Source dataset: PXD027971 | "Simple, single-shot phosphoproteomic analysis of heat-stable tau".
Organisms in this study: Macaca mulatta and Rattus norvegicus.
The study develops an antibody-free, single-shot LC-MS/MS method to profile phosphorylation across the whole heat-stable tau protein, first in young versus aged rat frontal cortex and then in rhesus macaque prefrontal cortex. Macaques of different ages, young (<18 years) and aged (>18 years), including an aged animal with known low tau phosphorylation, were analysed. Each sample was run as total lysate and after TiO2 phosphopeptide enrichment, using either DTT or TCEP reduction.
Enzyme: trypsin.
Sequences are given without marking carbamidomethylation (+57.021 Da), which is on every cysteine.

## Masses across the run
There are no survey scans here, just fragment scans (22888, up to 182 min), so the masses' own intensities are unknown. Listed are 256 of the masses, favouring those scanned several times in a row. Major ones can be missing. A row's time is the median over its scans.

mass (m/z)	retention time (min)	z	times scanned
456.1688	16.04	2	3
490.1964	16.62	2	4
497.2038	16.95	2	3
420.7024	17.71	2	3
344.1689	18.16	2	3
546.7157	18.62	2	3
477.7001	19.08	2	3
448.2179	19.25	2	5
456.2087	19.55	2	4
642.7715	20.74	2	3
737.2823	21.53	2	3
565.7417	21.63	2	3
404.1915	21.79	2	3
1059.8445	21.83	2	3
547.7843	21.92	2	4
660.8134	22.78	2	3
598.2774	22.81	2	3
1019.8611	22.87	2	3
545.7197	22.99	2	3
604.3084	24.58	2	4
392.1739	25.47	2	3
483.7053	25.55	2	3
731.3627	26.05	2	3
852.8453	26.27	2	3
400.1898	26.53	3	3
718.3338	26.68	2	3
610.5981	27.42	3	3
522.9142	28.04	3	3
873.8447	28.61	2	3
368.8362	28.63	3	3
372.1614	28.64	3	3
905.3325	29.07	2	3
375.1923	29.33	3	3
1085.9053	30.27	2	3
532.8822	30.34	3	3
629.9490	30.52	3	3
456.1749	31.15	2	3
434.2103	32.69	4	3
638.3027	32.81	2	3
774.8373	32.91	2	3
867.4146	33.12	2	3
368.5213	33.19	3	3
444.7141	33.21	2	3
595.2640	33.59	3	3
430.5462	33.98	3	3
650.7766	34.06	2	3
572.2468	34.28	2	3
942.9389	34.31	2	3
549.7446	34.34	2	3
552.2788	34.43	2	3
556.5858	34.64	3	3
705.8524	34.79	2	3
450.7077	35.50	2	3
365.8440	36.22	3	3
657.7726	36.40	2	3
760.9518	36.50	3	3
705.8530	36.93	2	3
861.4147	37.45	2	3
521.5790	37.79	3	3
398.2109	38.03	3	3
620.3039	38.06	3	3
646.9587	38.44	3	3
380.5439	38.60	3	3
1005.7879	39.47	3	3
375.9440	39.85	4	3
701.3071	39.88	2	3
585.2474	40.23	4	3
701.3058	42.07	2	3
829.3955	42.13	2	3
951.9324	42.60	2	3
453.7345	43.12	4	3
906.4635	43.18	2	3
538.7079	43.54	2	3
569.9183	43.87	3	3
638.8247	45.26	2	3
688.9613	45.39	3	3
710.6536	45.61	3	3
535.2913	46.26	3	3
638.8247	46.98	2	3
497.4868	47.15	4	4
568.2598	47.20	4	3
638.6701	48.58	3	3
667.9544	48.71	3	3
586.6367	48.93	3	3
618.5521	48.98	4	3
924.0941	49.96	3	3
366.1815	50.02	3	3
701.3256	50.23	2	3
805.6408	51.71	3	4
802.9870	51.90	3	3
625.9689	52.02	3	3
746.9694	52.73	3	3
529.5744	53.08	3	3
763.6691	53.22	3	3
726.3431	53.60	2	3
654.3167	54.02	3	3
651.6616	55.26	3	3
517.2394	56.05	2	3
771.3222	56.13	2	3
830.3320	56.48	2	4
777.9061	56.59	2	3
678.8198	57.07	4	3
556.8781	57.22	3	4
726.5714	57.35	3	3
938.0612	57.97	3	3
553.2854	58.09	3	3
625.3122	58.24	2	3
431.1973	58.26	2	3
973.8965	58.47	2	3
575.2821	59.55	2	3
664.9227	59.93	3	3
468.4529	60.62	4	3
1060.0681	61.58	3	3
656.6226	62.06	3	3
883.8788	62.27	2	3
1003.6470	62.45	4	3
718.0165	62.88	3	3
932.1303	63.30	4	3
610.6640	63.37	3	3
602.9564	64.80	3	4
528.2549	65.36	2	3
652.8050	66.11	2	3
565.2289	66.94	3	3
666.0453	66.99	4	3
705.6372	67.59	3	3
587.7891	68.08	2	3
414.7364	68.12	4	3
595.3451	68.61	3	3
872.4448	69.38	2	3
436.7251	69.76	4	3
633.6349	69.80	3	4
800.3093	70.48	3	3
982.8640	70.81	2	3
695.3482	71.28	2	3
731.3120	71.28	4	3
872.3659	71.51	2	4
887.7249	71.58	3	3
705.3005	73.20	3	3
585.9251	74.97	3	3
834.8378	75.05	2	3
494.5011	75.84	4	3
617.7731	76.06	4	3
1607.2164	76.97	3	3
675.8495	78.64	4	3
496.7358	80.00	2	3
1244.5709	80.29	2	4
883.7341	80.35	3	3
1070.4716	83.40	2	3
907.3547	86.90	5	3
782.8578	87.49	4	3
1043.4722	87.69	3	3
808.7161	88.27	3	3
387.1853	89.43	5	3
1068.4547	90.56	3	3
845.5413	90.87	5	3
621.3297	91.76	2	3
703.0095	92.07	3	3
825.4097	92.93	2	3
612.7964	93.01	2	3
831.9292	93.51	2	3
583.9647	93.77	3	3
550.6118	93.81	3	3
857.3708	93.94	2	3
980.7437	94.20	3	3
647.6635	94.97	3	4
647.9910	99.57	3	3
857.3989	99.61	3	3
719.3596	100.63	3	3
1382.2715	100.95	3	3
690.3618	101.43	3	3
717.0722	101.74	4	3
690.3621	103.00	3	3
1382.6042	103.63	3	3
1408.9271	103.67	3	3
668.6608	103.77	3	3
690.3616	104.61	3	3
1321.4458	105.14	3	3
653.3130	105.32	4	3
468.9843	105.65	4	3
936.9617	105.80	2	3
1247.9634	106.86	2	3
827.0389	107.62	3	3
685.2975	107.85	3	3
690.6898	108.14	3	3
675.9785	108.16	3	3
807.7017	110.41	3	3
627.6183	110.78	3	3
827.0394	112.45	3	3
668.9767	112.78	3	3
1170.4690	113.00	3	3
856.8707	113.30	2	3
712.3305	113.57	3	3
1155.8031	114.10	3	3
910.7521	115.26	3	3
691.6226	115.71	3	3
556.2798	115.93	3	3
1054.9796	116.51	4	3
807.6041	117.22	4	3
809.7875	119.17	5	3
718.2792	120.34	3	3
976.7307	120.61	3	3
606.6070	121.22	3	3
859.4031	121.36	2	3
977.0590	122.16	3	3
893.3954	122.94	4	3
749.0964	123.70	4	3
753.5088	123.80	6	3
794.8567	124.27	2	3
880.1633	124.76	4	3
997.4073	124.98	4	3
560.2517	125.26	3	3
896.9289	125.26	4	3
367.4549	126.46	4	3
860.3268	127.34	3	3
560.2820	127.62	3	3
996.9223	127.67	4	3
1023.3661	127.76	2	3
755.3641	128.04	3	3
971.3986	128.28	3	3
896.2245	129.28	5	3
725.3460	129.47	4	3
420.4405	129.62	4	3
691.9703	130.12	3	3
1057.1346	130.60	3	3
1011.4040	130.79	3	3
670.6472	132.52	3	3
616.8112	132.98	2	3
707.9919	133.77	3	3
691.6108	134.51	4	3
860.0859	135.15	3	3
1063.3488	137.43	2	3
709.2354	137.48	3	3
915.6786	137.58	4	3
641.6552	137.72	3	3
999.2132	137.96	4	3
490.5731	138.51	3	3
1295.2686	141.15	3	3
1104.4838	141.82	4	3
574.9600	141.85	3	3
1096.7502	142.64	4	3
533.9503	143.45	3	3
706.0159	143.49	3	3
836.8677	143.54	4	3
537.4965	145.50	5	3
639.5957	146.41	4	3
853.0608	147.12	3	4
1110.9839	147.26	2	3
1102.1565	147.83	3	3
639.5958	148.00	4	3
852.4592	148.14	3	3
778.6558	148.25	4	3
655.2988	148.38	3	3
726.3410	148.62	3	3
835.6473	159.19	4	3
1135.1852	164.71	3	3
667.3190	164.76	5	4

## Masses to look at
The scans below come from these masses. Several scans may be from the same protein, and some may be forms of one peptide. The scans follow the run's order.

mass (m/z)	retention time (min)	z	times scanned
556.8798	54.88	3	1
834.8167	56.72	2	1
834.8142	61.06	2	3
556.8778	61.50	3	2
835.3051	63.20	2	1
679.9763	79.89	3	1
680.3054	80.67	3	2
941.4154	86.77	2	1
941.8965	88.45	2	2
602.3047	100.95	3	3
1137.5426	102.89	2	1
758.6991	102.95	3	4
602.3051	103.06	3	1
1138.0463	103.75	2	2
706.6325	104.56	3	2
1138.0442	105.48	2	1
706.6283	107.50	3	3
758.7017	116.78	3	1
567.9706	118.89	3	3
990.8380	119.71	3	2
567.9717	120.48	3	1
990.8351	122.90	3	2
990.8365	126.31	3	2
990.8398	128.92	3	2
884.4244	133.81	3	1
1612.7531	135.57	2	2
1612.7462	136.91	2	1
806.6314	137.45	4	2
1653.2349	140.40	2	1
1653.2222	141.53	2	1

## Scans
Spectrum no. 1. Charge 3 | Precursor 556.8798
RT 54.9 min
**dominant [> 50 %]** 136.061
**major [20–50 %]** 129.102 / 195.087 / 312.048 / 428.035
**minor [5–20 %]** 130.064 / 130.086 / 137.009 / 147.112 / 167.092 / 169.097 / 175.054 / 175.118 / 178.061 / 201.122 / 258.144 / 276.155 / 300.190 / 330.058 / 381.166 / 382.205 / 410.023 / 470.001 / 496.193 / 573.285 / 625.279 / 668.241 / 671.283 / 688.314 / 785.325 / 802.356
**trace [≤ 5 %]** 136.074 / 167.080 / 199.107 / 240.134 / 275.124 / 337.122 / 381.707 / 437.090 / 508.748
Fragment ions:
129.102	y1-18
130.086	y1-17
147.112	y1
167.092	a2
195.087	b2
258.144	y2-18
276.155	y2
381.166	b3
496.193	b4
573.285	y5-98
668.241	b6
688.314	y6-98
802.356	y7-98
Rank 1: GHWDDGTNDS(ph)DLEK
ID confidence: 99%
Other possibilities: none

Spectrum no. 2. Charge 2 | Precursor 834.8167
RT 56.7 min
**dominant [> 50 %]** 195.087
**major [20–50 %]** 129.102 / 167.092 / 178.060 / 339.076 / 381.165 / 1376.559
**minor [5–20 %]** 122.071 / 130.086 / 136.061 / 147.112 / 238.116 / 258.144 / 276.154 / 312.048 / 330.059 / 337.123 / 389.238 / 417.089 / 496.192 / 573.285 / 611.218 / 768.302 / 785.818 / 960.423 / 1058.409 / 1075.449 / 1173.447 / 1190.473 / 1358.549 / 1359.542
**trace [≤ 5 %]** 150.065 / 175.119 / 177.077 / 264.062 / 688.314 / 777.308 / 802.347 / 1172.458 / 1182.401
Same neutral mass as scan 1, in a different charge state, but 2 min later. Shared peaks include that scan's b2, b3, b4, y1 and y2.
Fragment ions:
129.102	y1-18
130.086	y1-17
147.112	y1
167.092	a2
177.077	b2-18
195.087	b2
258.144	y2-18
276.154	y2
381.165	b3
389.238	y3
496.192	b4
573.285	y5-98
611.218	b5
688.314	y6-98
785.818	p-98(2+)
802.347	y7-98
960.423	y9-98
1058.409	y9
1075.449	y10-98
1182.401	b11-98
1190.473	y11-98
1376.559	y12-98
Rank 1: GHWDDGTNDS(ph)DLEK
ID confidence: 98%
Other possibilities: none

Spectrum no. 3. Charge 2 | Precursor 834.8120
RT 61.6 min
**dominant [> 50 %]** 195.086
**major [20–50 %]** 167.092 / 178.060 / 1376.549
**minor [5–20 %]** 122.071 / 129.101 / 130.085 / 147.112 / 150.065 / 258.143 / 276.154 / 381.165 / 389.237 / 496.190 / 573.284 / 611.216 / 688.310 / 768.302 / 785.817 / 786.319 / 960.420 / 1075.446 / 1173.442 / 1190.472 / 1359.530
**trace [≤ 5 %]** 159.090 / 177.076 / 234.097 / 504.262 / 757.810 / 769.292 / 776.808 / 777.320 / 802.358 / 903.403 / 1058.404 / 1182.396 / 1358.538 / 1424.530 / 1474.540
Same neutral mass as scan 1, in a different charge state, but 7 min later. Shared peaks include that scan's b2, b3, b4, y1 and y2.
Fragment ions:
129.101	y1-18
130.085	y1-17
147.112	y1
159.090	immonium W
167.092	a2
177.076	b2-18
195.086	b2
258.143	y2-18
276.154	y2
381.165	b3
389.237	y3
496.190	b4
504.262	y4
573.284	y5-98
611.216	b5
688.310	y6-98
769.292	b7
785.817	p-98(2+)
786.319	p-98(2+) iso1
802.358	y7-98
903.403	y8-98
960.420	y9-98
1058.404	y9
1075.446	y10-98
1182.396	b11-98
1190.472	y11-98
1376.549	y12-98
1424.530	b13-98
1474.540	y12
Rank 1: GHWDDGTNDS(ph)DLEK
ID confidence: 99%
Other possibilities: none

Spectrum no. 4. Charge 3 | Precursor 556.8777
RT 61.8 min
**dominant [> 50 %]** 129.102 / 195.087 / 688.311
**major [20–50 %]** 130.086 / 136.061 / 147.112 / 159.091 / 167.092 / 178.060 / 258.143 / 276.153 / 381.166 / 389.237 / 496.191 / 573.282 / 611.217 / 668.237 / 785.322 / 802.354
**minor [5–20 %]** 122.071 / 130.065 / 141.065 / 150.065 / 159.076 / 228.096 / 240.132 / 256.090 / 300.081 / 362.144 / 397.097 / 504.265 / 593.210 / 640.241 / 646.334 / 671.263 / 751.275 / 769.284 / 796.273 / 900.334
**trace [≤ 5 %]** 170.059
Same neutral mass as scan 3, in a different charge state and at about the same time. The peaks in common include that scan's b3, b4, b5, b7, y1, y2, y3 and y4.
Fragment ions:
129.102	y1-18
130.086	y1-17
141.065	internal GT-18
147.112	y1
159.076	internal GT
159.091	immonium W
167.092	a2
195.087	b2
258.143	y2-18
276.153	y2
381.166	b3
389.237	y3
496.191	b4
504.265	y4
573.282	y5-98
593.210	b5-18
611.217	b5
640.241	a6
668.237	b6
671.263	y5
688.311	y6-98
751.275	b7-18
769.284	b7
802.354	y7-98
900.334	y7
Rank 1: GHWDDGTNDS(ph)DLEK
ID confidence: 99%
Other possibilities: none

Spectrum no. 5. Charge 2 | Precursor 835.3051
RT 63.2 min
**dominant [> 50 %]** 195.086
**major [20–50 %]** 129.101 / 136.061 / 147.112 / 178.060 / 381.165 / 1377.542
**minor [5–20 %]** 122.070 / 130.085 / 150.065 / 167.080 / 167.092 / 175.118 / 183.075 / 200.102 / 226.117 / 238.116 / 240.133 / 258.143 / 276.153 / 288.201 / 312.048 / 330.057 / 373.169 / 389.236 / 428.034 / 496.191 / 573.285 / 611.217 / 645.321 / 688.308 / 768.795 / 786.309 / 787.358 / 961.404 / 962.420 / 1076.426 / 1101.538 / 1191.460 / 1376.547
Against scan 2, the neutral mass is about 0.98 Da heavier. The peaks in common include scan 2's b2, b3, b4, b5, y1, y2 and y3.
Fragment ions:
129.101	y1-18
130.085	y1-17
147.112	y1
167.092	a2
195.086	b2
258.143	y2-18
276.153	y2
381.165	b3
389.236	y3
496.191	b4
573.285	y5-18
611.217	b5
688.308	y6-18
786.309	p-98(2+)
961.404	y9-98
1076.426	y10-98
1191.460	y11-98
1377.542	y12-98
Rank 1: GHWDDGT(ph)N(deam)DSDLEK
ID confidence: 90%
Other possibilities: none

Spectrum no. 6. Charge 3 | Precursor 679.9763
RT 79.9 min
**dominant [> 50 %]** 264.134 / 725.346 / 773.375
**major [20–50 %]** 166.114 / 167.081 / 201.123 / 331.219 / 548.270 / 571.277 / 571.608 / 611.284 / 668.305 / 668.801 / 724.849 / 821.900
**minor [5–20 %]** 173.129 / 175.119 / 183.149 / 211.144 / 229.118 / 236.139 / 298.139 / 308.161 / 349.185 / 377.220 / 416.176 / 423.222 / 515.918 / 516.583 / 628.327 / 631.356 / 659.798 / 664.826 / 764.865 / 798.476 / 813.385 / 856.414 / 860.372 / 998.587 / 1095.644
Fragment ions:
166.114	y2(2+)
175.119	y1
183.149	internal PL-28
201.123	a2
211.144	internal PL
229.118	b2
298.139	b3-98
331.219	y2
548.270	y15(3+)
611.284	y11(2+)
659.798	y12-17(2+)
668.305	y12(2+)
668.801	y12(2+) iso1
724.849	y13(2+)
725.346	y13(2+) iso1
764.865	y14-17(2+)
773.375	y14(2+)
813.385	y15-17(2+)
821.900	y15(2+)
856.414	y16-98(2+)
860.372	y7-17
Rank 1: DLS(ph)PPLNGSTVSCSPDRR
ID confidence: 90%
Other possibilities: none

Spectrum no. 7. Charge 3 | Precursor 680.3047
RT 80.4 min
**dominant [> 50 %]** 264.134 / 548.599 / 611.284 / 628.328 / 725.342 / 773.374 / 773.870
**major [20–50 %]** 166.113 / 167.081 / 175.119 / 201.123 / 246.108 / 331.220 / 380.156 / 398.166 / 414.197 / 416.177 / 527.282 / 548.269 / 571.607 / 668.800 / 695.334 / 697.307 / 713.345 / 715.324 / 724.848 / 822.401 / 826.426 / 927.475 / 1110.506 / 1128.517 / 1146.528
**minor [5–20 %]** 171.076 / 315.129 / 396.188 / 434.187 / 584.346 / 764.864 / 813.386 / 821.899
Relative to scan 6, the neutral mass is about 0.99 Da heavier. Shared peaks include that scan's y1, y2, y2(2+) and y11(2+). Shifted by that mass, divided by the ion's charge: scan 6's y12(2+) to 668.800, y13(2+) to 725.342, y14(2+) to 773.870, y15(2+) to 822.401, y15(3+) to 548.599.
Fragment ions:
166.113	y2(2+)
175.119	y1
201.123	a2
246.108	internal GST
331.220	y2
548.599	y15(3+)
611.284	y11(2+)
668.800	y12(2+)
725.342	y13(2+)
764.864	y14-18(2+)
773.870	y14(2+)
813.386	y15-18(2+)
822.401	y15(2+)
1146.528	y10-18
Rank 1: DLS(ph)PPLN(deam)GSTVSCSPDRR
ID confidence: 85%
Other possibilities: none

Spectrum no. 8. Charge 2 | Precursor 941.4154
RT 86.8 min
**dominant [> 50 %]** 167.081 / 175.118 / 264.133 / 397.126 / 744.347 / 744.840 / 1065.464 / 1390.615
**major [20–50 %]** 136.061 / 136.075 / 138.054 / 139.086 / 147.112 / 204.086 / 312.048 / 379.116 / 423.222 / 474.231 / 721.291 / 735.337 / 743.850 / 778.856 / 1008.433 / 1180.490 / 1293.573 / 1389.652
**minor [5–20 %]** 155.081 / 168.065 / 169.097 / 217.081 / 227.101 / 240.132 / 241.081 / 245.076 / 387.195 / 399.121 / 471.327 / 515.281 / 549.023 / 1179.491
Fragment ions:
175.118	y1
387.195	y3
474.231	y4
721.291	y6
735.337	y14-17(2+)
743.850	y14(2+)
1008.433	y9
1065.464	y10
1179.491	y11
1389.652	y13
Rank 1: DLS(ph)PPLNGSTVSCSPDR
ID confidence: 90%
Other possibilities: none

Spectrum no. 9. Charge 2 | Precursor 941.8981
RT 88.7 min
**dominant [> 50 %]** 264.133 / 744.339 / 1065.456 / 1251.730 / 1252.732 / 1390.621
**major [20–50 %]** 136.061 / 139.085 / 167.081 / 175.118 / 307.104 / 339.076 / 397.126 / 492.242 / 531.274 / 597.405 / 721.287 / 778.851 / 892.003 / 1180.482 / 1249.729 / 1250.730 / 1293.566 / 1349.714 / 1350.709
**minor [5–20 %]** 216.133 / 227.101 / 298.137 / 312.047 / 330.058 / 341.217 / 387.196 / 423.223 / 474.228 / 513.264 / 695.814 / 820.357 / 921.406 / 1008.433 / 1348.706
Against scan 8, this peptide measures about 0.97 Da heavier. Recurring here: scan 8's y1, y3, y4, y6, y9 and y10. Shifted by that mass, divided by the ion's charge: that scan's y11 to 1180.482, y13 to 1390.621, y14(2+) to 744.339.
Fragment ions:
175.118	y1
298.137	b3-98
387.196	y3
423.223	internal PPLN(deam)
474.228	y4
492.242	b5-98
695.814	y13(2+)
721.287	y6
744.339	y14(2+)
778.851	y15-98(2+)
820.357	y7
921.406	y8
1008.433	y9
1065.456	y10
1180.482	y11
1293.566	y12
1390.621	y13
Rank 1: DLS(ph)PPLN(deam)GSTVSCSPDR
ID confidence: 90%
Other possibilities: none

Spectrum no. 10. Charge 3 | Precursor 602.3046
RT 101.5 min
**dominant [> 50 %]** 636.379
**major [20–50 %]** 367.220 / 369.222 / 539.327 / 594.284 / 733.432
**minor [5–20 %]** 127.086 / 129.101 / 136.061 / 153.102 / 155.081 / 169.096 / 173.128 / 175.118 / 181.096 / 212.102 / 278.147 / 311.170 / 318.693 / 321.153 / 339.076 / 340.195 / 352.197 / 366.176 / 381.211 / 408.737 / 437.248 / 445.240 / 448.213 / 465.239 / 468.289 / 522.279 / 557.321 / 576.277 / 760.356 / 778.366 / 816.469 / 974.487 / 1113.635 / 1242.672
Fragment ions:
127.086	a2
155.081	b2
169.096	internal PA
175.118	y1
212.102	internal PN
311.170	internal PNV
318.693	y6(2+)
352.197	y3-17
366.176	b4
367.220	y7(2+)
369.222	y3
408.737	y8-98(2+)
437.248	a5
448.213	b5-17
465.239	b5
468.289	y4
539.327	y5
557.321	y11-98(2+)
576.277	b6-18
594.284	b6
636.379	y6
733.432	y7
760.356	b8-18
778.366	b8
816.469	y8-98
974.487	b10-98
1113.635	y11-98
1242.672	y12-98
Rank 1: PGPNVEPSIT(ph)PPAVPPR
ID confidence: 99%
Other possibilities: none

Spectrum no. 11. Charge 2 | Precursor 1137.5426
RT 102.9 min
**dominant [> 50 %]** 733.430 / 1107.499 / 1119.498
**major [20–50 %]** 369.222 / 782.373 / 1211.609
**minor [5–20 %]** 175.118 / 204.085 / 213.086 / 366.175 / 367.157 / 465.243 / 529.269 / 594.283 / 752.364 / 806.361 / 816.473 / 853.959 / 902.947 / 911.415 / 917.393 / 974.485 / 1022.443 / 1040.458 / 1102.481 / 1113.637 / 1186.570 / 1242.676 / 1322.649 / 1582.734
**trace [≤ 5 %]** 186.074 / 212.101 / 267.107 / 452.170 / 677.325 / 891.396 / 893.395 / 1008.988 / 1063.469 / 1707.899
Against scan 10, the neutral mass is about 469.18 Da heavier. Shared peaks include scan 10's y1, y3 and y7. Shifted by that mass: that scan's b6 to 1063.469 (b10 here).
Fragment ions:
175.118	y1
212.101	internal PN
213.086	internal PD
366.175	internal PGPN
367.157	internal PDPG
369.222	y3
452.170	b4-18
465.243	internal PGPNV
594.283	internal PGPNVE
733.430	y7
816.473	y8-98
853.959	y17-98(2+)
902.947	y17(2+)
917.393	b9-17
1008.988	y19(2+)
1063.469	b10
1113.637	y11-98
1211.609	y11
1242.676	y12-98
1322.649	y12-18
Rank 1: QEPDPGPNVEPSIT(ph)PPAVPPR
ID confidence: 85%
Other possibilities: QEPDPGPNVEPS(ph)ITPPAVPPR, 5%

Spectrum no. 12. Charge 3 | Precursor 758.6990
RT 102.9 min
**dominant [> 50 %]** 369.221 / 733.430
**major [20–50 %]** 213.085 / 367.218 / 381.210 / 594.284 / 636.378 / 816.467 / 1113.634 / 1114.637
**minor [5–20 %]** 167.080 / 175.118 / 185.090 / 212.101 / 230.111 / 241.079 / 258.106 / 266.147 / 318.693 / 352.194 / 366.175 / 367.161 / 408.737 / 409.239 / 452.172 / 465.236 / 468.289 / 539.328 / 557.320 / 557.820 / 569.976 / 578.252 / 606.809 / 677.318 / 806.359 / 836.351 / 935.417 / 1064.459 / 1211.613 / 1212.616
Same neutral mass as scan 11, in a different charge state and at about the same time. Shared peaks include that scan's y1, y3, y7 and y11.
Fragment ions:
167.080	internal PS-18
175.118	y1
185.090	internal PS
212.101	internal PN
213.085	internal PD
230.111	a2
241.079	b2-17
258.106	b2
266.147	internal PPA
318.693	y6(2+)
352.194	y3-17
366.175	internal PGPN
367.161	internal PDPG
367.218	y7(2+)
369.221	y3
408.737	y8-98(2+)
452.172	b4-18
468.289	y4
539.328	y5
557.320	y11-98(2+)
557.820	y11-98(2+) iso1
578.252	internal PDPGPN
594.284	internal PGPNVE
636.378	y6
733.430	y7
816.467	y8-98
1113.634	y11-98
1211.613	y11
Rank 1: QEPDPGPNVEPSIT(ph)PPAVPPR
ID confidence: 90%
Other possibilities: none

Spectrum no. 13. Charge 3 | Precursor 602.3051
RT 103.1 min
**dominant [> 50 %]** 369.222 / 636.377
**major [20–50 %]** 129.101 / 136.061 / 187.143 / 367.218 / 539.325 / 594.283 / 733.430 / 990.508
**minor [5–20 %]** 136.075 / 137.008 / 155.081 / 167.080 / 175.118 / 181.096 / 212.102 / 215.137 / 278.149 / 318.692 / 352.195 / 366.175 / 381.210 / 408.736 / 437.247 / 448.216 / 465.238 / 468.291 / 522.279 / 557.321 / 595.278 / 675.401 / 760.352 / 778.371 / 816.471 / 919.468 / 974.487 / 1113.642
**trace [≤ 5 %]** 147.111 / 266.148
Same precursor as scan 10, but 2 min later. The peaks in common include that scan's y1, y3, y4, y5, y6, y6(2+), y7 and y7(2+).
Fragment ions:
155.081	b2
175.118	y1
212.102	internal PN
266.148	internal PPA
318.692	y6(2+)
352.195	y3-17
366.175	b4
367.218	y7(2+)
369.222	y3
408.736	y8-98(2+)
437.247	a5
448.216	b5-17
465.238	b5
468.291	y4
539.325	y5
557.321	y11-98(2+)
594.283	b6
636.377	y6
733.430	y7
760.352	b8-18
778.371	b8
816.471	y8-98
974.487	b10-98
1113.642	y11-98
Rank 1: PGPNVEPSIT(ph)PPAVPPR
ID confidence: 99%
Other possibilities: none

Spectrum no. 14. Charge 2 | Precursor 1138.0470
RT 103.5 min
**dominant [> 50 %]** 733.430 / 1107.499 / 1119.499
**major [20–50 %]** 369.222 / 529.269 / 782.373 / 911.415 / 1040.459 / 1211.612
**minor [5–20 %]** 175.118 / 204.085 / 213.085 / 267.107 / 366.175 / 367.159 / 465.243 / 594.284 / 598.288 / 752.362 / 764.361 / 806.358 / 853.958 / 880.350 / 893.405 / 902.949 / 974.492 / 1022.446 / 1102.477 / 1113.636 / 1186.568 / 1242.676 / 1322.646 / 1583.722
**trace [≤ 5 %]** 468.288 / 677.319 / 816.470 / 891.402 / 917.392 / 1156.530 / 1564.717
Fragment ions:
175.118	y1
366.175	internal PGPN
367.159	internal PDPG
369.222	y3
465.243	internal PGPNV
468.288	y4
594.284	internal PGPNVE
733.430	y7
816.470	y8-98
853.958	y17-98(2+)
902.949	y17(2+)
917.392	b9-17
1113.636	y11-98
1211.612	y11
1242.676	y12-98
1322.646	y12-18
Rank 1: QEPDPGPNVEPSIT(ph)PPAVPPR with an M+1 precursor
ID confidence: 80%
Other possibilities: none

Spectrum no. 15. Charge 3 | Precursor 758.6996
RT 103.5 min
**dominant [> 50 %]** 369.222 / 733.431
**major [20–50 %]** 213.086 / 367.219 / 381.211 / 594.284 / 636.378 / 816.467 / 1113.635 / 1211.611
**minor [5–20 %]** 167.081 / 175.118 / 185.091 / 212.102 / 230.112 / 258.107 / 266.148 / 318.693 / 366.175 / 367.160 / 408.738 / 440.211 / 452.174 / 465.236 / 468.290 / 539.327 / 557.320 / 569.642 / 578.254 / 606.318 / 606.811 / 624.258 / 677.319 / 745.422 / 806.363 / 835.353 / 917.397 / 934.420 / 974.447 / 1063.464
Same precursor as scan 12. Shared peaks include that scan's y3, y4, y5, y6, y6(2+), y7, y7(2+) and y11.
Fragment ions:
167.081	internal PS-18
175.118	y1
185.091	internal PS
212.102	internal PN
213.086	internal PD
230.112	a2
258.107	b2
266.148	internal PPA
318.693	y6(2+)
366.175	internal PGPN
367.160	internal PDPG
367.219	y7(2+)
369.222	y3
408.738	y8-98(2+)
440.211	internal PNVE
452.174	b4-18
468.290	y4
539.327	y5
557.320	y11-98(2+)
578.254	internal PDPGPN
594.284	internal PGPNVE
624.258	b6
636.378	y6
733.431	y7
816.467	y8-98
835.353	b8
917.397	b9-17
934.420	b9
1063.464	b10
1113.635	y11-98
1211.611	y11
Rank 1: QEPDPGPNVEPSIT(ph)PPAVPPR
ID confidence: 98%
Other possibilities: none

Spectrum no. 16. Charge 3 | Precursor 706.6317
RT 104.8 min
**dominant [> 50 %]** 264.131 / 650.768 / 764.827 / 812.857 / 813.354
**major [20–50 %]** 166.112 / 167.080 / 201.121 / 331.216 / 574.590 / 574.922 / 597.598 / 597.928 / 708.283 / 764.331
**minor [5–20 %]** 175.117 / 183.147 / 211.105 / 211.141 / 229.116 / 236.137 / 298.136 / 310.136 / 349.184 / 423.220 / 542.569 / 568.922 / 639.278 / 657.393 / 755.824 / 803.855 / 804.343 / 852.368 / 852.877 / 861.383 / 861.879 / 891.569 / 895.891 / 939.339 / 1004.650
Relative to scan 6, this peptide measures about 79.97 Da heavier. Shared peaks include that scan's b2, y1, y2 and y2(2+). Moved by the same mass, divided by the ion's charge: scan 6's y12(2+) to 708.283, y13(2+) to 764.827, y14(2+) to 813.354, y15(2+) to 861.879, y15(3+) to 574.922.
Fragment ions:
166.112	y2(2+)
175.117	y1
183.147	internal PL-28
201.121	a2
211.105	b2-18
211.141	internal PL
229.116	b2
298.136	b3-98
331.216	y2
574.922	y15(3+)
708.283	y12(2+)
755.824	y13-18(2+)
764.827	y13(2+)
804.343	y14-18(2+)
813.354	y14(2+)
852.877	y15-18(2+)
861.879	y15(2+)
939.339	y7-18
Rank 1: DLS(ph)PPLNGSTVSCS(ph)PDRR
ID confidence: 60%
Other possibilities: DLS(ph)PPLNGSTVS(ph)CSPDRR, 10%; DLS(ph)PPLNGS(ph)TVSCSPDRR, 10%; DLS(ph)PPLNGST(ph)VSCSPDRR, 5%

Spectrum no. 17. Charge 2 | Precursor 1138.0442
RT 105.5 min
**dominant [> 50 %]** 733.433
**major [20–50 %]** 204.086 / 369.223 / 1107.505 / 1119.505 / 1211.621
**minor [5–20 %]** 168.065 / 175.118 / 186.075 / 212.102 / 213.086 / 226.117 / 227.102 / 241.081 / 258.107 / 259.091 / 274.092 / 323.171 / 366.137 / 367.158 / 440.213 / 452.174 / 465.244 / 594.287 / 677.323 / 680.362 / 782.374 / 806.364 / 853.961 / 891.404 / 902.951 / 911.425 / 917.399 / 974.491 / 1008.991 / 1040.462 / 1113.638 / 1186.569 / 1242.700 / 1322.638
Fragment ions:
175.118	y1
212.102	internal PN
213.086	internal PD
227.102	internal EP
241.081	b2-17
258.107	b2
367.158	internal PDPG
369.223	y3
440.213	internal PNVE
452.174	b4-18
465.244	internal PGPNV
594.287	internal PGPNVE
733.433	y7
853.961	y17-98(2+)
902.951	y17(2+)
917.399	b9-17
1008.991	y19(2+)
1113.638	y11-98
1211.621	y11
1322.638	y12-18
Rank 1: QEPDPGPNVEPSIT(ph)PPAVPPR with an M+1 precursor
ID confidence: 65%
Other possibilities: QEPDPGPNVEPS(ph)ITPPAVPPR with an M+1 precursor, 25%

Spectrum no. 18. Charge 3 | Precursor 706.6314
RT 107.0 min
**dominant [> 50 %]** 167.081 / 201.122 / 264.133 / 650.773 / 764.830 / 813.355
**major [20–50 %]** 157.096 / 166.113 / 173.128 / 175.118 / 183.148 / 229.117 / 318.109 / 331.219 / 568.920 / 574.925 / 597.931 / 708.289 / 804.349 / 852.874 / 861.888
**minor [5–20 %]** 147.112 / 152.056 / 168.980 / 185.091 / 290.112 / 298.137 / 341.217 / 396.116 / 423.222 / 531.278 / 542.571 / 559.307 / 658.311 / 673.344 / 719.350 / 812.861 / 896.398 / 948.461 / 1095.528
Against scan 6, the neutral mass is about 79.97 Da heavier. Recurring here: that scan's b2, y1, y2 and y2(2+). Shifted by that mass, divided by the ion's charge: scan 6's y12(2+) to 708.289, y13(2+) to 764.830, y14(2+) to 813.355, y15(2+) to 861.888, y15(3+) to 574.925.
Fragment ions:
166.113	y2(2+)
175.118	y1
201.122	a2
229.117	b2
298.137	b3-98
331.219	y2
396.116	b3
574.925	y15(3+)
708.289	y12(2+)
764.830	y13(2+)
804.349	y14-18(2+)
813.355	y14(2+)
852.874	y15-18(2+)
861.888	y15(2+)
896.398	y16-98(2+)
Rank 1: DLS(ph)PPLNGSTVSCS(ph)PDRR
ID confidence: 55%
Other possibilities: DLS(ph)PPLNGSTVS(ph)CSPDRR, 15%; DLS(ph)PPLNGS(ph)TVSCSPDRR, 10%; DLS(ph)PPLNGST(ph)VSCSPDRR, 5%

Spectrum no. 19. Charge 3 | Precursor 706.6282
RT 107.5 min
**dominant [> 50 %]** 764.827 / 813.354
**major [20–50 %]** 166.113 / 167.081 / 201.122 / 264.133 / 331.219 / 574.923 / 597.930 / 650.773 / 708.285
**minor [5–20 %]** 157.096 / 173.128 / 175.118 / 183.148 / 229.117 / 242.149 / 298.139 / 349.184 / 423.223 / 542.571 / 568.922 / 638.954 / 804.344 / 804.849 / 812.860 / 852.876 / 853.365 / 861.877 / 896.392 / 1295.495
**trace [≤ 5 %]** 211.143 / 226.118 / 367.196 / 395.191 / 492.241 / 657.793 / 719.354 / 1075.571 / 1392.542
Compared with scan 6, this peptide measures about 79.96 Da heavier. Recurring here: that scan's b2, y1, y2 and y2(2+). Moved by the same mass, divided by the ion's charge: scan 6's y12(2+) to 708.285, y13(2+) to 764.827, y14(2+) to 813.354, y15(2+) to 861.877, y15(3+) to 574.923.
Fragment ions:
166.113	y2(2+)
175.118	y1
183.148	internal PL-28
201.122	a2
211.143	internal PL
229.117	b2
298.139	b3-98
331.219	y2
395.191	b4-98
492.241	b5-98
574.923	y15(3+)
708.285	y12(2+)
764.827	y13(2+)
804.344	y14-18(2+)
804.849	y14-17(2+)
813.354	y14(2+)
852.876	y15-18(2+)
853.365	y15-17(2+)
861.877	y15(2+)
896.392	y16-98(2+)
Rank 1: DLS(ph)PPLNGSTVSCS(ph)PDRR
ID confidence: 55%
Other possibilities: DLS(ph)PPLNGSTVS(ph)CSPDRR, 15%; DLS(ph)PPLNGS(ph)TVSCSPDRR, 10%; DLS(ph)PPLNGST(ph)VSCSPDRR, 5%

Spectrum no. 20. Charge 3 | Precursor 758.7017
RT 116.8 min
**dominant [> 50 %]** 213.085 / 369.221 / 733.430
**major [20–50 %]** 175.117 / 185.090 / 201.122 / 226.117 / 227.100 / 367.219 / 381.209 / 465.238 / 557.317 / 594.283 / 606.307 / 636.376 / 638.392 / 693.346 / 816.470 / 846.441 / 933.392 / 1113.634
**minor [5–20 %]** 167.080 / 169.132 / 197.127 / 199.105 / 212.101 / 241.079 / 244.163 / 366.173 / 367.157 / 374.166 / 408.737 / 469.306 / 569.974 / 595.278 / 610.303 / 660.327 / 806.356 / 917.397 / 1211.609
The same precursor as scan 15, but 13 min later. The peaks in common include that scan's y1, y3, y6, y7, y7(2+) and y11.
Fragment ions:
167.080	internal PS-18
169.132	internal VP-28
175.117	y1
185.090	internal PS
197.127	internal VP
199.105	internal EP-28
201.122	internal SI
212.101	internal PN
213.085	internal PD
227.100	internal EP
241.079	b2-17
366.173	internal PGPN
367.157	internal PDPG
367.219	y7(2+)
369.221	y3
408.737	y8-98(2+)
557.317	y11-98(2+)
594.283	internal PGPNVE
606.307	y11(2+)
636.376	y6
733.430	y7
816.470	y8-98
917.397	b9-17
1113.634	y11-98
1211.609	y11
Rank 1: QEPDPGPNVEPSIT(ph)PPAVPPR
ID confidence: 90%
Other possibilities: none

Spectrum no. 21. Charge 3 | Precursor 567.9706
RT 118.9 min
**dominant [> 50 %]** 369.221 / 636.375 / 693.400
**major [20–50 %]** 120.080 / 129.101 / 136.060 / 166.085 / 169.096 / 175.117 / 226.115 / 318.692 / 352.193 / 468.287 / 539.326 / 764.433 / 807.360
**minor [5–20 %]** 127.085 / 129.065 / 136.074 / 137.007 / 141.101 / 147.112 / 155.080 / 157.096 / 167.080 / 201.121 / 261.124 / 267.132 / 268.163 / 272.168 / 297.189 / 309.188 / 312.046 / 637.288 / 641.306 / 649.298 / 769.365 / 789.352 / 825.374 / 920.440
Fragment ions:
120.080	immonium F
127.085	internal GP-28
129.065	internal AG
136.074	immonium Y
141.101	internal PA-28
155.080	internal GP
169.096	internal PA
175.117	y1
201.121	internal SL
226.115	internal AGP
268.163	internal PAV
272.168	y2
318.692	y6(2+)
352.193	y3-17
369.221	y3
468.287	y4
539.326	y5
636.375	y6
637.288	internal PAFSYA
649.298	b6-18
693.400	y7
764.433	y8
807.360	b8-18
825.374	b8
920.440	b9-18
Rank 1: TPAFSYASLAGPAVPPR
ID confidence: 99%
Other possibilities: none

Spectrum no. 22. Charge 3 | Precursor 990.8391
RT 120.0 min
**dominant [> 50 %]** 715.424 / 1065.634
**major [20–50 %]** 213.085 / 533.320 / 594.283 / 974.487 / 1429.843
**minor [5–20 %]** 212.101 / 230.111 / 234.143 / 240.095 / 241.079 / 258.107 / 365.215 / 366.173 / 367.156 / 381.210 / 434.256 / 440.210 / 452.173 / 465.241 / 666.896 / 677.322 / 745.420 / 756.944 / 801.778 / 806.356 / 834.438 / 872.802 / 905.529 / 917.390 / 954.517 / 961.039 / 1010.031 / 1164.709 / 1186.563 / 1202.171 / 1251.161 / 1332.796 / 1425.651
Against scan 20, this peptide measures about 696.41 Da heavier. Moved by the same mass, divided by the ion's charge: scan 20's y3 to 1065.634 (y10 here), y6 to 1332.796 (y13 here), y7 to 1429.843 (y14 here), y11(2+) to 954.517 (y18(2+) here).
Fragment ions:
212.101	internal PN
213.085	internal PD
230.111	a2
234.143	y2
240.095	b2-18
241.079	b2-17
258.107	b2
365.215	internal PPAV
366.173	internal PGPN
367.156	internal PDPG
434.256	y4
440.210	internal PNVE
452.173	b4-18
465.241	internal PGPNV
533.320	y10(2+)
594.283	internal PGPNVE
666.896	y13(2+)
715.424	y7
756.944	y15-98(2+)
905.529	y18-98(2+)
917.390	b9-17
954.517	y18(2+)
1010.031	y19-18(2+)
1065.634	y10
1164.709	y11
1202.171	y24-98(2+)
1251.161	y24(2+)
1332.796	y13
1429.843	y14
Rank 1: QEPDPGPNVEPSIT(ph)PPAVPPRAPISLSK
ID confidence: 85%
Other possibilities: QEPDPGPNVEPS(ph)ITPPAVPPRAPISLSK, 5%

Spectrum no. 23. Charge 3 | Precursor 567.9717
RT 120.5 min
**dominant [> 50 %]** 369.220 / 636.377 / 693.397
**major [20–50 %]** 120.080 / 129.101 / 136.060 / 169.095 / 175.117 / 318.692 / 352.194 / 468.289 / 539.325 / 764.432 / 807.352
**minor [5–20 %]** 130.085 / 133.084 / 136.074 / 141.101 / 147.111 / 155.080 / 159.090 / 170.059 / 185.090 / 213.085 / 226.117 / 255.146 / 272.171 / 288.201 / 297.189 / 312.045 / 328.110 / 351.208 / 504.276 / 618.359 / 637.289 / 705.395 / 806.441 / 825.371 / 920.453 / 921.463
The same precursor as scan 21, but 2 min later. Shared peaks include scan 21's y2, y3, y4, y5, y6, y6(2+), y7 and y8.
Fragment ions:
120.080	immonium F
136.074	immonium Y
141.101	internal PA-28
155.080	internal GP
169.095	internal PA
175.117	y1
226.117	internal AGP
255.146	y2-17
272.171	y2
318.692	y6(2+)
352.194	y3-17
369.220	y3
468.289	y4
539.325	y5
636.377	y6
637.289	internal PAFSYA
693.397	y7
764.432	y8
825.371	b8
Rank 1: TPAFSYASLAGPAVPPR
ID confidence: 99%
Other possibilities: none

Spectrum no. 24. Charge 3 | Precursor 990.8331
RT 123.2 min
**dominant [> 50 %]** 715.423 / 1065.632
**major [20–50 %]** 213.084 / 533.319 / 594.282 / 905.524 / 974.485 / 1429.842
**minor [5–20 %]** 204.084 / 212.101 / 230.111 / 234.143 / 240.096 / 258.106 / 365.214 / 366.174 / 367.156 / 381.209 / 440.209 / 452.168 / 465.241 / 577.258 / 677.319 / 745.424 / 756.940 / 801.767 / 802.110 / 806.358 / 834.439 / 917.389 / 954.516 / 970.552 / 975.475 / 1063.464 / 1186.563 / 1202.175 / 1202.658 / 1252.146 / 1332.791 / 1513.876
Same precursor as scan 22, but 3 min later. Recurring here: that scan's b2, y2, y7, y10, y10(2+), y13, y14 and y18(2+).
Fragment ions:
212.101	internal PN
213.084	internal PD
230.111	a2
234.143	y2
240.096	b2-18
258.106	b2
365.214	internal PPAV
366.174	internal PGPN
367.156	internal PDPG
440.209	internal PNVE
452.168	b4-18
465.241	internal PGPNV
533.319	y10(2+)
594.282	internal PGPNVE
715.423	y7
756.940	y15-98(2+)
905.524	y18-98(2+)
917.389	b9-17
954.516	y18(2+)
1063.464	b10
1065.632	y10
1202.175	y24-98(2+)
1332.791	y13
1429.842	y14
Rank 1: QEPDPGPNVEPSIT(ph)PPAVPPRAPISLSK
ID confidence: 85%
Other possibilities: QEPDPGPNVEPS(ph)ITPPAVPPRAPISLSK, 5%

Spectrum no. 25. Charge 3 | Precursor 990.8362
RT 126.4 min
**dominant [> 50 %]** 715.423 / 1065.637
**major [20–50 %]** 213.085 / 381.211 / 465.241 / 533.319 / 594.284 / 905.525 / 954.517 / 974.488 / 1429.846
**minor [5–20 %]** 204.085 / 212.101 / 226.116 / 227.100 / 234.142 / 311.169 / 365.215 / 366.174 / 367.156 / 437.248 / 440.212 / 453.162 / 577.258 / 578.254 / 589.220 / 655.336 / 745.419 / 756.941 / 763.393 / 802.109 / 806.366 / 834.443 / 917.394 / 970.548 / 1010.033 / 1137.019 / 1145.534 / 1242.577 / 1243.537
Same precursor as scan 22, but 6 min later. Recurring here: scan 22's y2, y7, y10, y10(2+), y14 and y18(2+).
Fragment ions:
212.101	internal PN
213.085	internal PD
227.100	internal EP
234.142	y2
311.169	internal PNV
365.215	internal PPAV
366.174	internal PGPN
367.156	internal PDPG
440.212	internal PNVE
453.162	b4-17
465.241	internal PGPNV
533.319	y10(2+)
578.254	internal PDPGPN
594.284	internal PGPNVE
715.423	y7
756.941	y15-98(2+)
905.525	y18-98(2+)
917.394	b9-17
954.517	y18(2+)
1010.033	y19-18(2+)
1065.637	y10
1429.846	y14
Rank 1: QEPDPGPNVEPSIT(ph)PPAVPPRAPISLSK
ID confidence: 55%
Other possibilities: none

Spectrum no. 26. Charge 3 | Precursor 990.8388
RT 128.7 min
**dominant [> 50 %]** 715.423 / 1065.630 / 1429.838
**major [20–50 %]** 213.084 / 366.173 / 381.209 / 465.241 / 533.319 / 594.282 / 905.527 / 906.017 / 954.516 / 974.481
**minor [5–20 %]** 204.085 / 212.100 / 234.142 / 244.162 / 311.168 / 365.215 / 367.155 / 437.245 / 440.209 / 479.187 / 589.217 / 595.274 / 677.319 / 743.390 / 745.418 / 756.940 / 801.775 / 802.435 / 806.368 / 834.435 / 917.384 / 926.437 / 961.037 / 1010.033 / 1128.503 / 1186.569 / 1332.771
Same precursor as scan 22, but 9 min later. Recurring here: that scan's y2, y7, y10, y10(2+), y13, y14 and y18(2+).
Fragment ions:
212.100	internal PN
213.084	internal PD
234.142	y2
311.168	internal PNV
365.215	internal PPAV
366.173	internal PGPN
367.155	internal PDPG
440.209	internal PNVE
465.241	internal PGPNV
479.187	internal PSIT(ph)
533.319	y10(2+)
594.282	internal PGPNVE
715.423	y7
756.940	y15-98(2+)
905.527	y18-98(2+)
917.384	b9-17
954.516	y18(2+)
1010.033	y19-18(2+)
1065.630	y10
1332.771	y13
1429.838	y14
Rank 1: QEPDPGPNVEPSIT(ph)PPAVPPRAPISLSK
ID confidence: 60%
Other possibilities: none

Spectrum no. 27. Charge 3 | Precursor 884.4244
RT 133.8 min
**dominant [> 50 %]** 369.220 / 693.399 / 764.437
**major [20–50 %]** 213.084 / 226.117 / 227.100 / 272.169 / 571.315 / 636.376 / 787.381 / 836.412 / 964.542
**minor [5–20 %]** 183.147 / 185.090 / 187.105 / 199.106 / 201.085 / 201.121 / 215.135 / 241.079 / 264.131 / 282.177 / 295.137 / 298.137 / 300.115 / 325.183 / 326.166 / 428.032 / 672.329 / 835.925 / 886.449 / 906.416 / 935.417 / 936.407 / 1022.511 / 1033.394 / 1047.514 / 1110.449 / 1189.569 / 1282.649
Fragment ions:
199.106	internal TP
201.121	internal SL
226.117	internal PQ
272.169	y2
295.137	b3-98
325.183	internal GPAV
369.220	y3
636.376	y6
693.399	y7
764.437	y8
964.542	y10
1033.394	b9-18
Rank 1: S(ph)PQNLQSDTPAFSYASLAGPAVPPR
ID confidence: 30%
Other possibilities: SPQNLQS(ph)DTPAFSYASLAGPAVPPR, 20%; SPQNLQSDT(ph)PAFSYASLAGPAVPPR, 20%; SPQNLQSDTPAFS(ph)YASLAGPAVPPR, 10%

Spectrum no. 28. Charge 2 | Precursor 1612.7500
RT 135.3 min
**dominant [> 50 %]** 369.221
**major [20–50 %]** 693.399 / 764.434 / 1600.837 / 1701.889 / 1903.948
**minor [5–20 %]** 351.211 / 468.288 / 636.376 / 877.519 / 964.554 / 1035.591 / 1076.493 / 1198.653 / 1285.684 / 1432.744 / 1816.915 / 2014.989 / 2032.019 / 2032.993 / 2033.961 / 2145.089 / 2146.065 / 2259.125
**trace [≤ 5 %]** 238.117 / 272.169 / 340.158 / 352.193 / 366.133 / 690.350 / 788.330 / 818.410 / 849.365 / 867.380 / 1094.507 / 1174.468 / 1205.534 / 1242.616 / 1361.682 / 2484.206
Fragment ions:
272.169	y2
340.158	internal PQN
351.211	y3-18
352.193	y3-17
369.221	y3
468.288	y4
636.376	y6
693.399	y7
764.434	y8
867.380	b9-98
877.519	y9
964.554	y10
1035.591	y11
1094.507	b11-98
1174.468	b11-18
1198.653	y12
1242.616	y24(2+)
1285.684	y13
1361.682	y27-17(2+)
1432.744	y14
1600.837	y16
1701.889	y17
1816.915	y18
1903.948	y19
2014.989	y20-17
2032.019	y20
2145.089	y21
2259.125	y22
2484.206	y24
Rank 1: ETSS(ph)PASPQNLQSDTPAFSYASLAGPAVPPR with an M+1 precursor
ID confidence: 40%
Other possibilities: ETSSPAS(ph)PQNLQSDTPAFSYASLAGPAVPPR with an M+1 precursor, 40%; ETS(ph)SPASPQNLQSDTPAFSYASLAGPAVPPR with an M+1 precursor, 15%

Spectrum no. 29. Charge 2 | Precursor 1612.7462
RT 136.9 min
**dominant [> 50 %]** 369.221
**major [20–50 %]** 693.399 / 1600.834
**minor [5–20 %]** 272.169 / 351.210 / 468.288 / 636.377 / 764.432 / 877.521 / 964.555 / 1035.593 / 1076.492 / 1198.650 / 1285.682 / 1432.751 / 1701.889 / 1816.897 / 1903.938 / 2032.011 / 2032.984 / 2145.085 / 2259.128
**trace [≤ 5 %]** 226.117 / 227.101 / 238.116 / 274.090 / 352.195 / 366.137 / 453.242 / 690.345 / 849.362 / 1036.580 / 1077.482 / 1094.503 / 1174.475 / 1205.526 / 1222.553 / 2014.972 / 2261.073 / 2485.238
Fragment ions:
226.117	internal PQ
272.169	y2
351.210	y3-18
352.195	y3-17
369.221	y3
453.242	internal PQNL
468.288	y4
636.377	y6
693.399	y7
764.432	y8
877.521	y9
964.555	y10
1035.593	y11
1094.503	b11-98
1174.475	b11-18
1198.650	y12
1222.553	b12-98
1285.682	y13
1432.751	y14
1600.834	y16
1701.889	y17
1816.897	y18
1903.938	y19
2014.972	y20-17
2032.011	y20
2145.085	y21
2259.128	y22
Rank 1: ETSSPAS(ph)PQNLQSDTPAFSYASLAGPAVPPR with an M+1 precursor
ID confidence: 50%
Other possibilities: ETSS(ph)PASPQNLQSDTPAFSYASLAGPAVPPR with an M+1 precursor, 30%; ETS(ph)SPASPQNLQSDTPAFSYASLAGPAVPPR with an M+1 precursor, 10%

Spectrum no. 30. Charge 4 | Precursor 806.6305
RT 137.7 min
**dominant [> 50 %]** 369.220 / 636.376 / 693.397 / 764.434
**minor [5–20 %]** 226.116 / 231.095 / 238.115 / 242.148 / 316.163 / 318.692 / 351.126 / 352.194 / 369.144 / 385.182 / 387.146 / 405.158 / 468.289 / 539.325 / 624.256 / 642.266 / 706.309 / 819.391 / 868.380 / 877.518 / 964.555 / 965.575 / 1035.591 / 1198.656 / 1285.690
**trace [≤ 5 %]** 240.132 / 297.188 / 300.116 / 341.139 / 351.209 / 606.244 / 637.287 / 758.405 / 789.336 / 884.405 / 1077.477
Compared with scan 23, the neutral mass is about 1521.60 Da heavier. Shared peaks include that scan's y3, y4, y5, y6, y6(2+), y7 and y8.
Fragment ions:
226.116	internal PQ
231.095	b2
242.148	internal LQ
300.116	b3-18
316.163	internal PAF
318.692	y6(2+)
351.209	y3-18
352.194	y3-17
369.220	y3
387.146	b4-18
405.158	b4
468.289	y4
539.325	y5
636.376	y6
642.266	b7-98
693.397	y7
764.434	y8
877.518	y9
964.555	y10
1035.591	y11
1198.656	y12
1285.690	y13
Rank 1: ETSSPAS(ph)PQNLQSDTPAFSYASLAGPAVPPR
ID confidence: 60%
Other possibilities: ETSSPASPQNLQSDT(ph)PAFSYASLAGPAVPPR, 10%; ETSSPASPQNLQS(ph)DTPAFSYASLAGPAVPPR, 10%

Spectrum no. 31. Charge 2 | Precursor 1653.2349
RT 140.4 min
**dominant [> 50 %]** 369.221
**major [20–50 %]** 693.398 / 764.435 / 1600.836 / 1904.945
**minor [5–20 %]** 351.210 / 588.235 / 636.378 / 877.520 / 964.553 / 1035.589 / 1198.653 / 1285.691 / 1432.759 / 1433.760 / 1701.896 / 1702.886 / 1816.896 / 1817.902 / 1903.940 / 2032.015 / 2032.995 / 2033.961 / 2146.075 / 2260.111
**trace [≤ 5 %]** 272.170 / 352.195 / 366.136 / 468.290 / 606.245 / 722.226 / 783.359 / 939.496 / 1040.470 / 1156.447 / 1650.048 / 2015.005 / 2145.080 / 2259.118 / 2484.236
Fragment ions:
272.170	y2
351.210	y3-18
352.195	y3-17
369.221	y3
468.290	y4
636.378	y6
693.398	y7
764.435	y8
877.520	y9
964.553	y10
1035.589	y11
1198.653	y12
1285.691	y13
1432.759	y14
1433.760	y14 iso1
1600.836	y16
1701.896	y17
1702.886	y17 iso1
1816.896	y18
1817.902	y18 iso1
1903.940	y19
1904.945	y19 iso1
2032.015	y20
2145.080	y21
2146.075	y21 iso1
2259.118	y22
2260.111	y22 iso1
2484.236	y24
Rank 1: ETSS(ph)PAS(ph)PQNLQSDTPAFSYASLAGPAVPPR with an M+2 precursor
ID confidence: 55%
Other possibilities: ETS(ph)SPAS(ph)PQNLQSDTPAFSYASLAGPAVPPR with an M+2 precursor, 15%; ETS(ph)S(ph)PASPQNLQSDTPAFSYASLAGPAVPPR with an M+2 precursor, 10%; ET(ph)SSPAS(ph)PQNLQSDTPAFSYASLAGPAVPPR with an M+2 precursor, 5%

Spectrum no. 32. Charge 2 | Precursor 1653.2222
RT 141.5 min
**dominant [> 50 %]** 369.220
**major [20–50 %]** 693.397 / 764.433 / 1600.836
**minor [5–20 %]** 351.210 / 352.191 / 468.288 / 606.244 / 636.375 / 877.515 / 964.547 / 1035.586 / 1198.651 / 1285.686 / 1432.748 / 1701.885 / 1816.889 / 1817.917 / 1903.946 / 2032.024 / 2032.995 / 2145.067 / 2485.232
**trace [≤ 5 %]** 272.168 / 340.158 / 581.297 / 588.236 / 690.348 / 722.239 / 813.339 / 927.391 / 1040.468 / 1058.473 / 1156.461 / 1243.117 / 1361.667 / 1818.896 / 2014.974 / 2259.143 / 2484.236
Fragment ions:
272.168	y2
340.158	internal PQN
351.210	y3-18
352.191	y3-17
369.220	y3
468.288	y4
581.297	internal PQNLQ
636.375	y6
693.397	y7
722.239	b7-98
764.433	y8
877.515	y9
964.547	y10
1035.586	y11
1198.651	y12
1285.686	y13
1432.748	y14
1600.836	y16
1701.885	y17
1816.889	y18
1903.946	y19
2014.974	y20-17
2032.024	y20
2145.067	y21
2259.143	y22
2484.236	y24
2485.232	y24 iso1
Rank 1: ETSS(ph)PAS(ph)PQNLQSDTPAFSYASLAGPAVPPR with an M+2 precursor
ID confidence: 50%
Other possibilities: ETS(ph)SPAS(ph)PQNLQSDTPAFSYASLAGPAVPPR with an M+2 precursor, 15%; ETS(ph)S(ph)PASPQNLQSDTPAFSYASLAGPAVPPR with an M+2 precursor, 10%; ET(ph)SSPAS(ph)PQNLQSDTPAFSYASLAGPAVPPR with an M+2 precursor, 10%

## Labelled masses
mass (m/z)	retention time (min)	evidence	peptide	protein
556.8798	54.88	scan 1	GHWDDGTNDS(ph)DLEK	Map1a
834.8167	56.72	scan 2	GHWDDGTNDS(ph)DLEK	Map1a
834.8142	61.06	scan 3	GHWDDGTNDS(ph)DLEK	Map1a
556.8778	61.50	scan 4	GHWDDGTNDS(ph)DLEK	Map1a
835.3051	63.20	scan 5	GHWDDGT(ph)N(deam)DSDLEK	Map1a
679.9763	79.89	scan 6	DLS(ph)PPLNGSTVSCSPDRR	Map1a
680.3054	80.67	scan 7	DLS(ph)PPLN(deam)GSTVSCSPDRR	Map1a
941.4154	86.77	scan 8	DLS(ph)PPLNGSTVSCSPDR	Map1a
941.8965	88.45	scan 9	DLS(ph)PPLN(deam)GSTVSCSPDR	Map1a
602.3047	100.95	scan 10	PGPNVEPSIT(ph)PPAVPPR	Map1a
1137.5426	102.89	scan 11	QEPDPGPNVEPSIT(ph)PPAVPPR (site uncertain)	Map1a
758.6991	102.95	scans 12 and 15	QEPDPGPNVEPSIT(ph)PPAVPPR	Map1a
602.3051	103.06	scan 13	PGPNVEPSIT(ph)PPAVPPR	Map1a
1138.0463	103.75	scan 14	QEPDPGPNVEPSIT(ph)PPAVPPR with an M+1 precursor (uncertain)	Map1a, if the peptide is right
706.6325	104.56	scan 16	DLS(ph)PPLNGSTVSCS(ph)PDRR (site uncertain)	Map1a
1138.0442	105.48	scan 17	QEPDPGPNVEPSIT(ph)PPAVPPR with an M+1 precursor (site uncertain)	Map1a
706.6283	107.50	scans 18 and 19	DLS(ph)PPLNGSTVSCS(ph)PDRR (site uncertain)	Map1a
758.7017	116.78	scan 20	QEPDPGPNVEPSIT(ph)PPAVPPR	Map1a
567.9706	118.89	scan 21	TPAFSYASLAGPAVPPR	Map1a
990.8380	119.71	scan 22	QEPDPGPNVEPSIT(ph)PPAVPPRAPISLSK (site uncertain)	Map1a
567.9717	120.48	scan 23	TPAFSYASLAGPAVPPR	Map1a
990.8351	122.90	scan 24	QEPDPGPNVEPSIT(ph)PPAVPPRAPISLSK (site uncertain)	Map1a
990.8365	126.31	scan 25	QEPDPGPNVEPSIT(ph)PPAVPPRAPISLSK (uncertain)	Map1a, if the peptide is right
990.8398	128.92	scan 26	QEPDPGPNVEPSIT(ph)PPAVPPRAPISLSK (uncertain)	Map1a, if the peptide is right
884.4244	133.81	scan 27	S(ph)PQNLQSDTPAFSYASLAGPAVPPR (site uncertain)	Map1a
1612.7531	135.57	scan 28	ETSS(ph)PASPQNLQSDTPAFSYASLAGPAVPPR with an M+1 precursor (site uncertain)	Map1a
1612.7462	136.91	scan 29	ETSSPAS(ph)PQNLQSDTPAFSYASLAGPAVPPR with an M+1 precursor (site uncertain)	Map1a
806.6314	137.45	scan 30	ETSSPAS(ph)PQNLQSDTPAFSYASLAGPAVPPR (uncertain)	Map1a, if the peptide is right
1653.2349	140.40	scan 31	ETSS(ph)PAS(ph)PQNLQSDTPAFSYASLAGPAVPPR with an M+2 precursor (site uncertain)	Map1a
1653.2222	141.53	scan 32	ETSS(ph)PAS(ph)PQNLQSDTPAFSYASLAGPAVPPR with an M+2 precursor (site uncertain)	Map1a

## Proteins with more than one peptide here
- Scans 1, 2, 3, 4, 5, 6, 7, 8, 9, 10, 11, 12, 13, 15, 16, 17, 18, 19, 20, 21, 22, 23, 24, 27, 28, 29, 31 and 32: 9 peptides of Microtubule-associated protein 1A (Map1a, P34926, Rattus norvegicus). These scans cover residues 1982-2058 and 2068-2081 of its 2774 residues. Scans 14, 25, 26 and 30 may belong here too.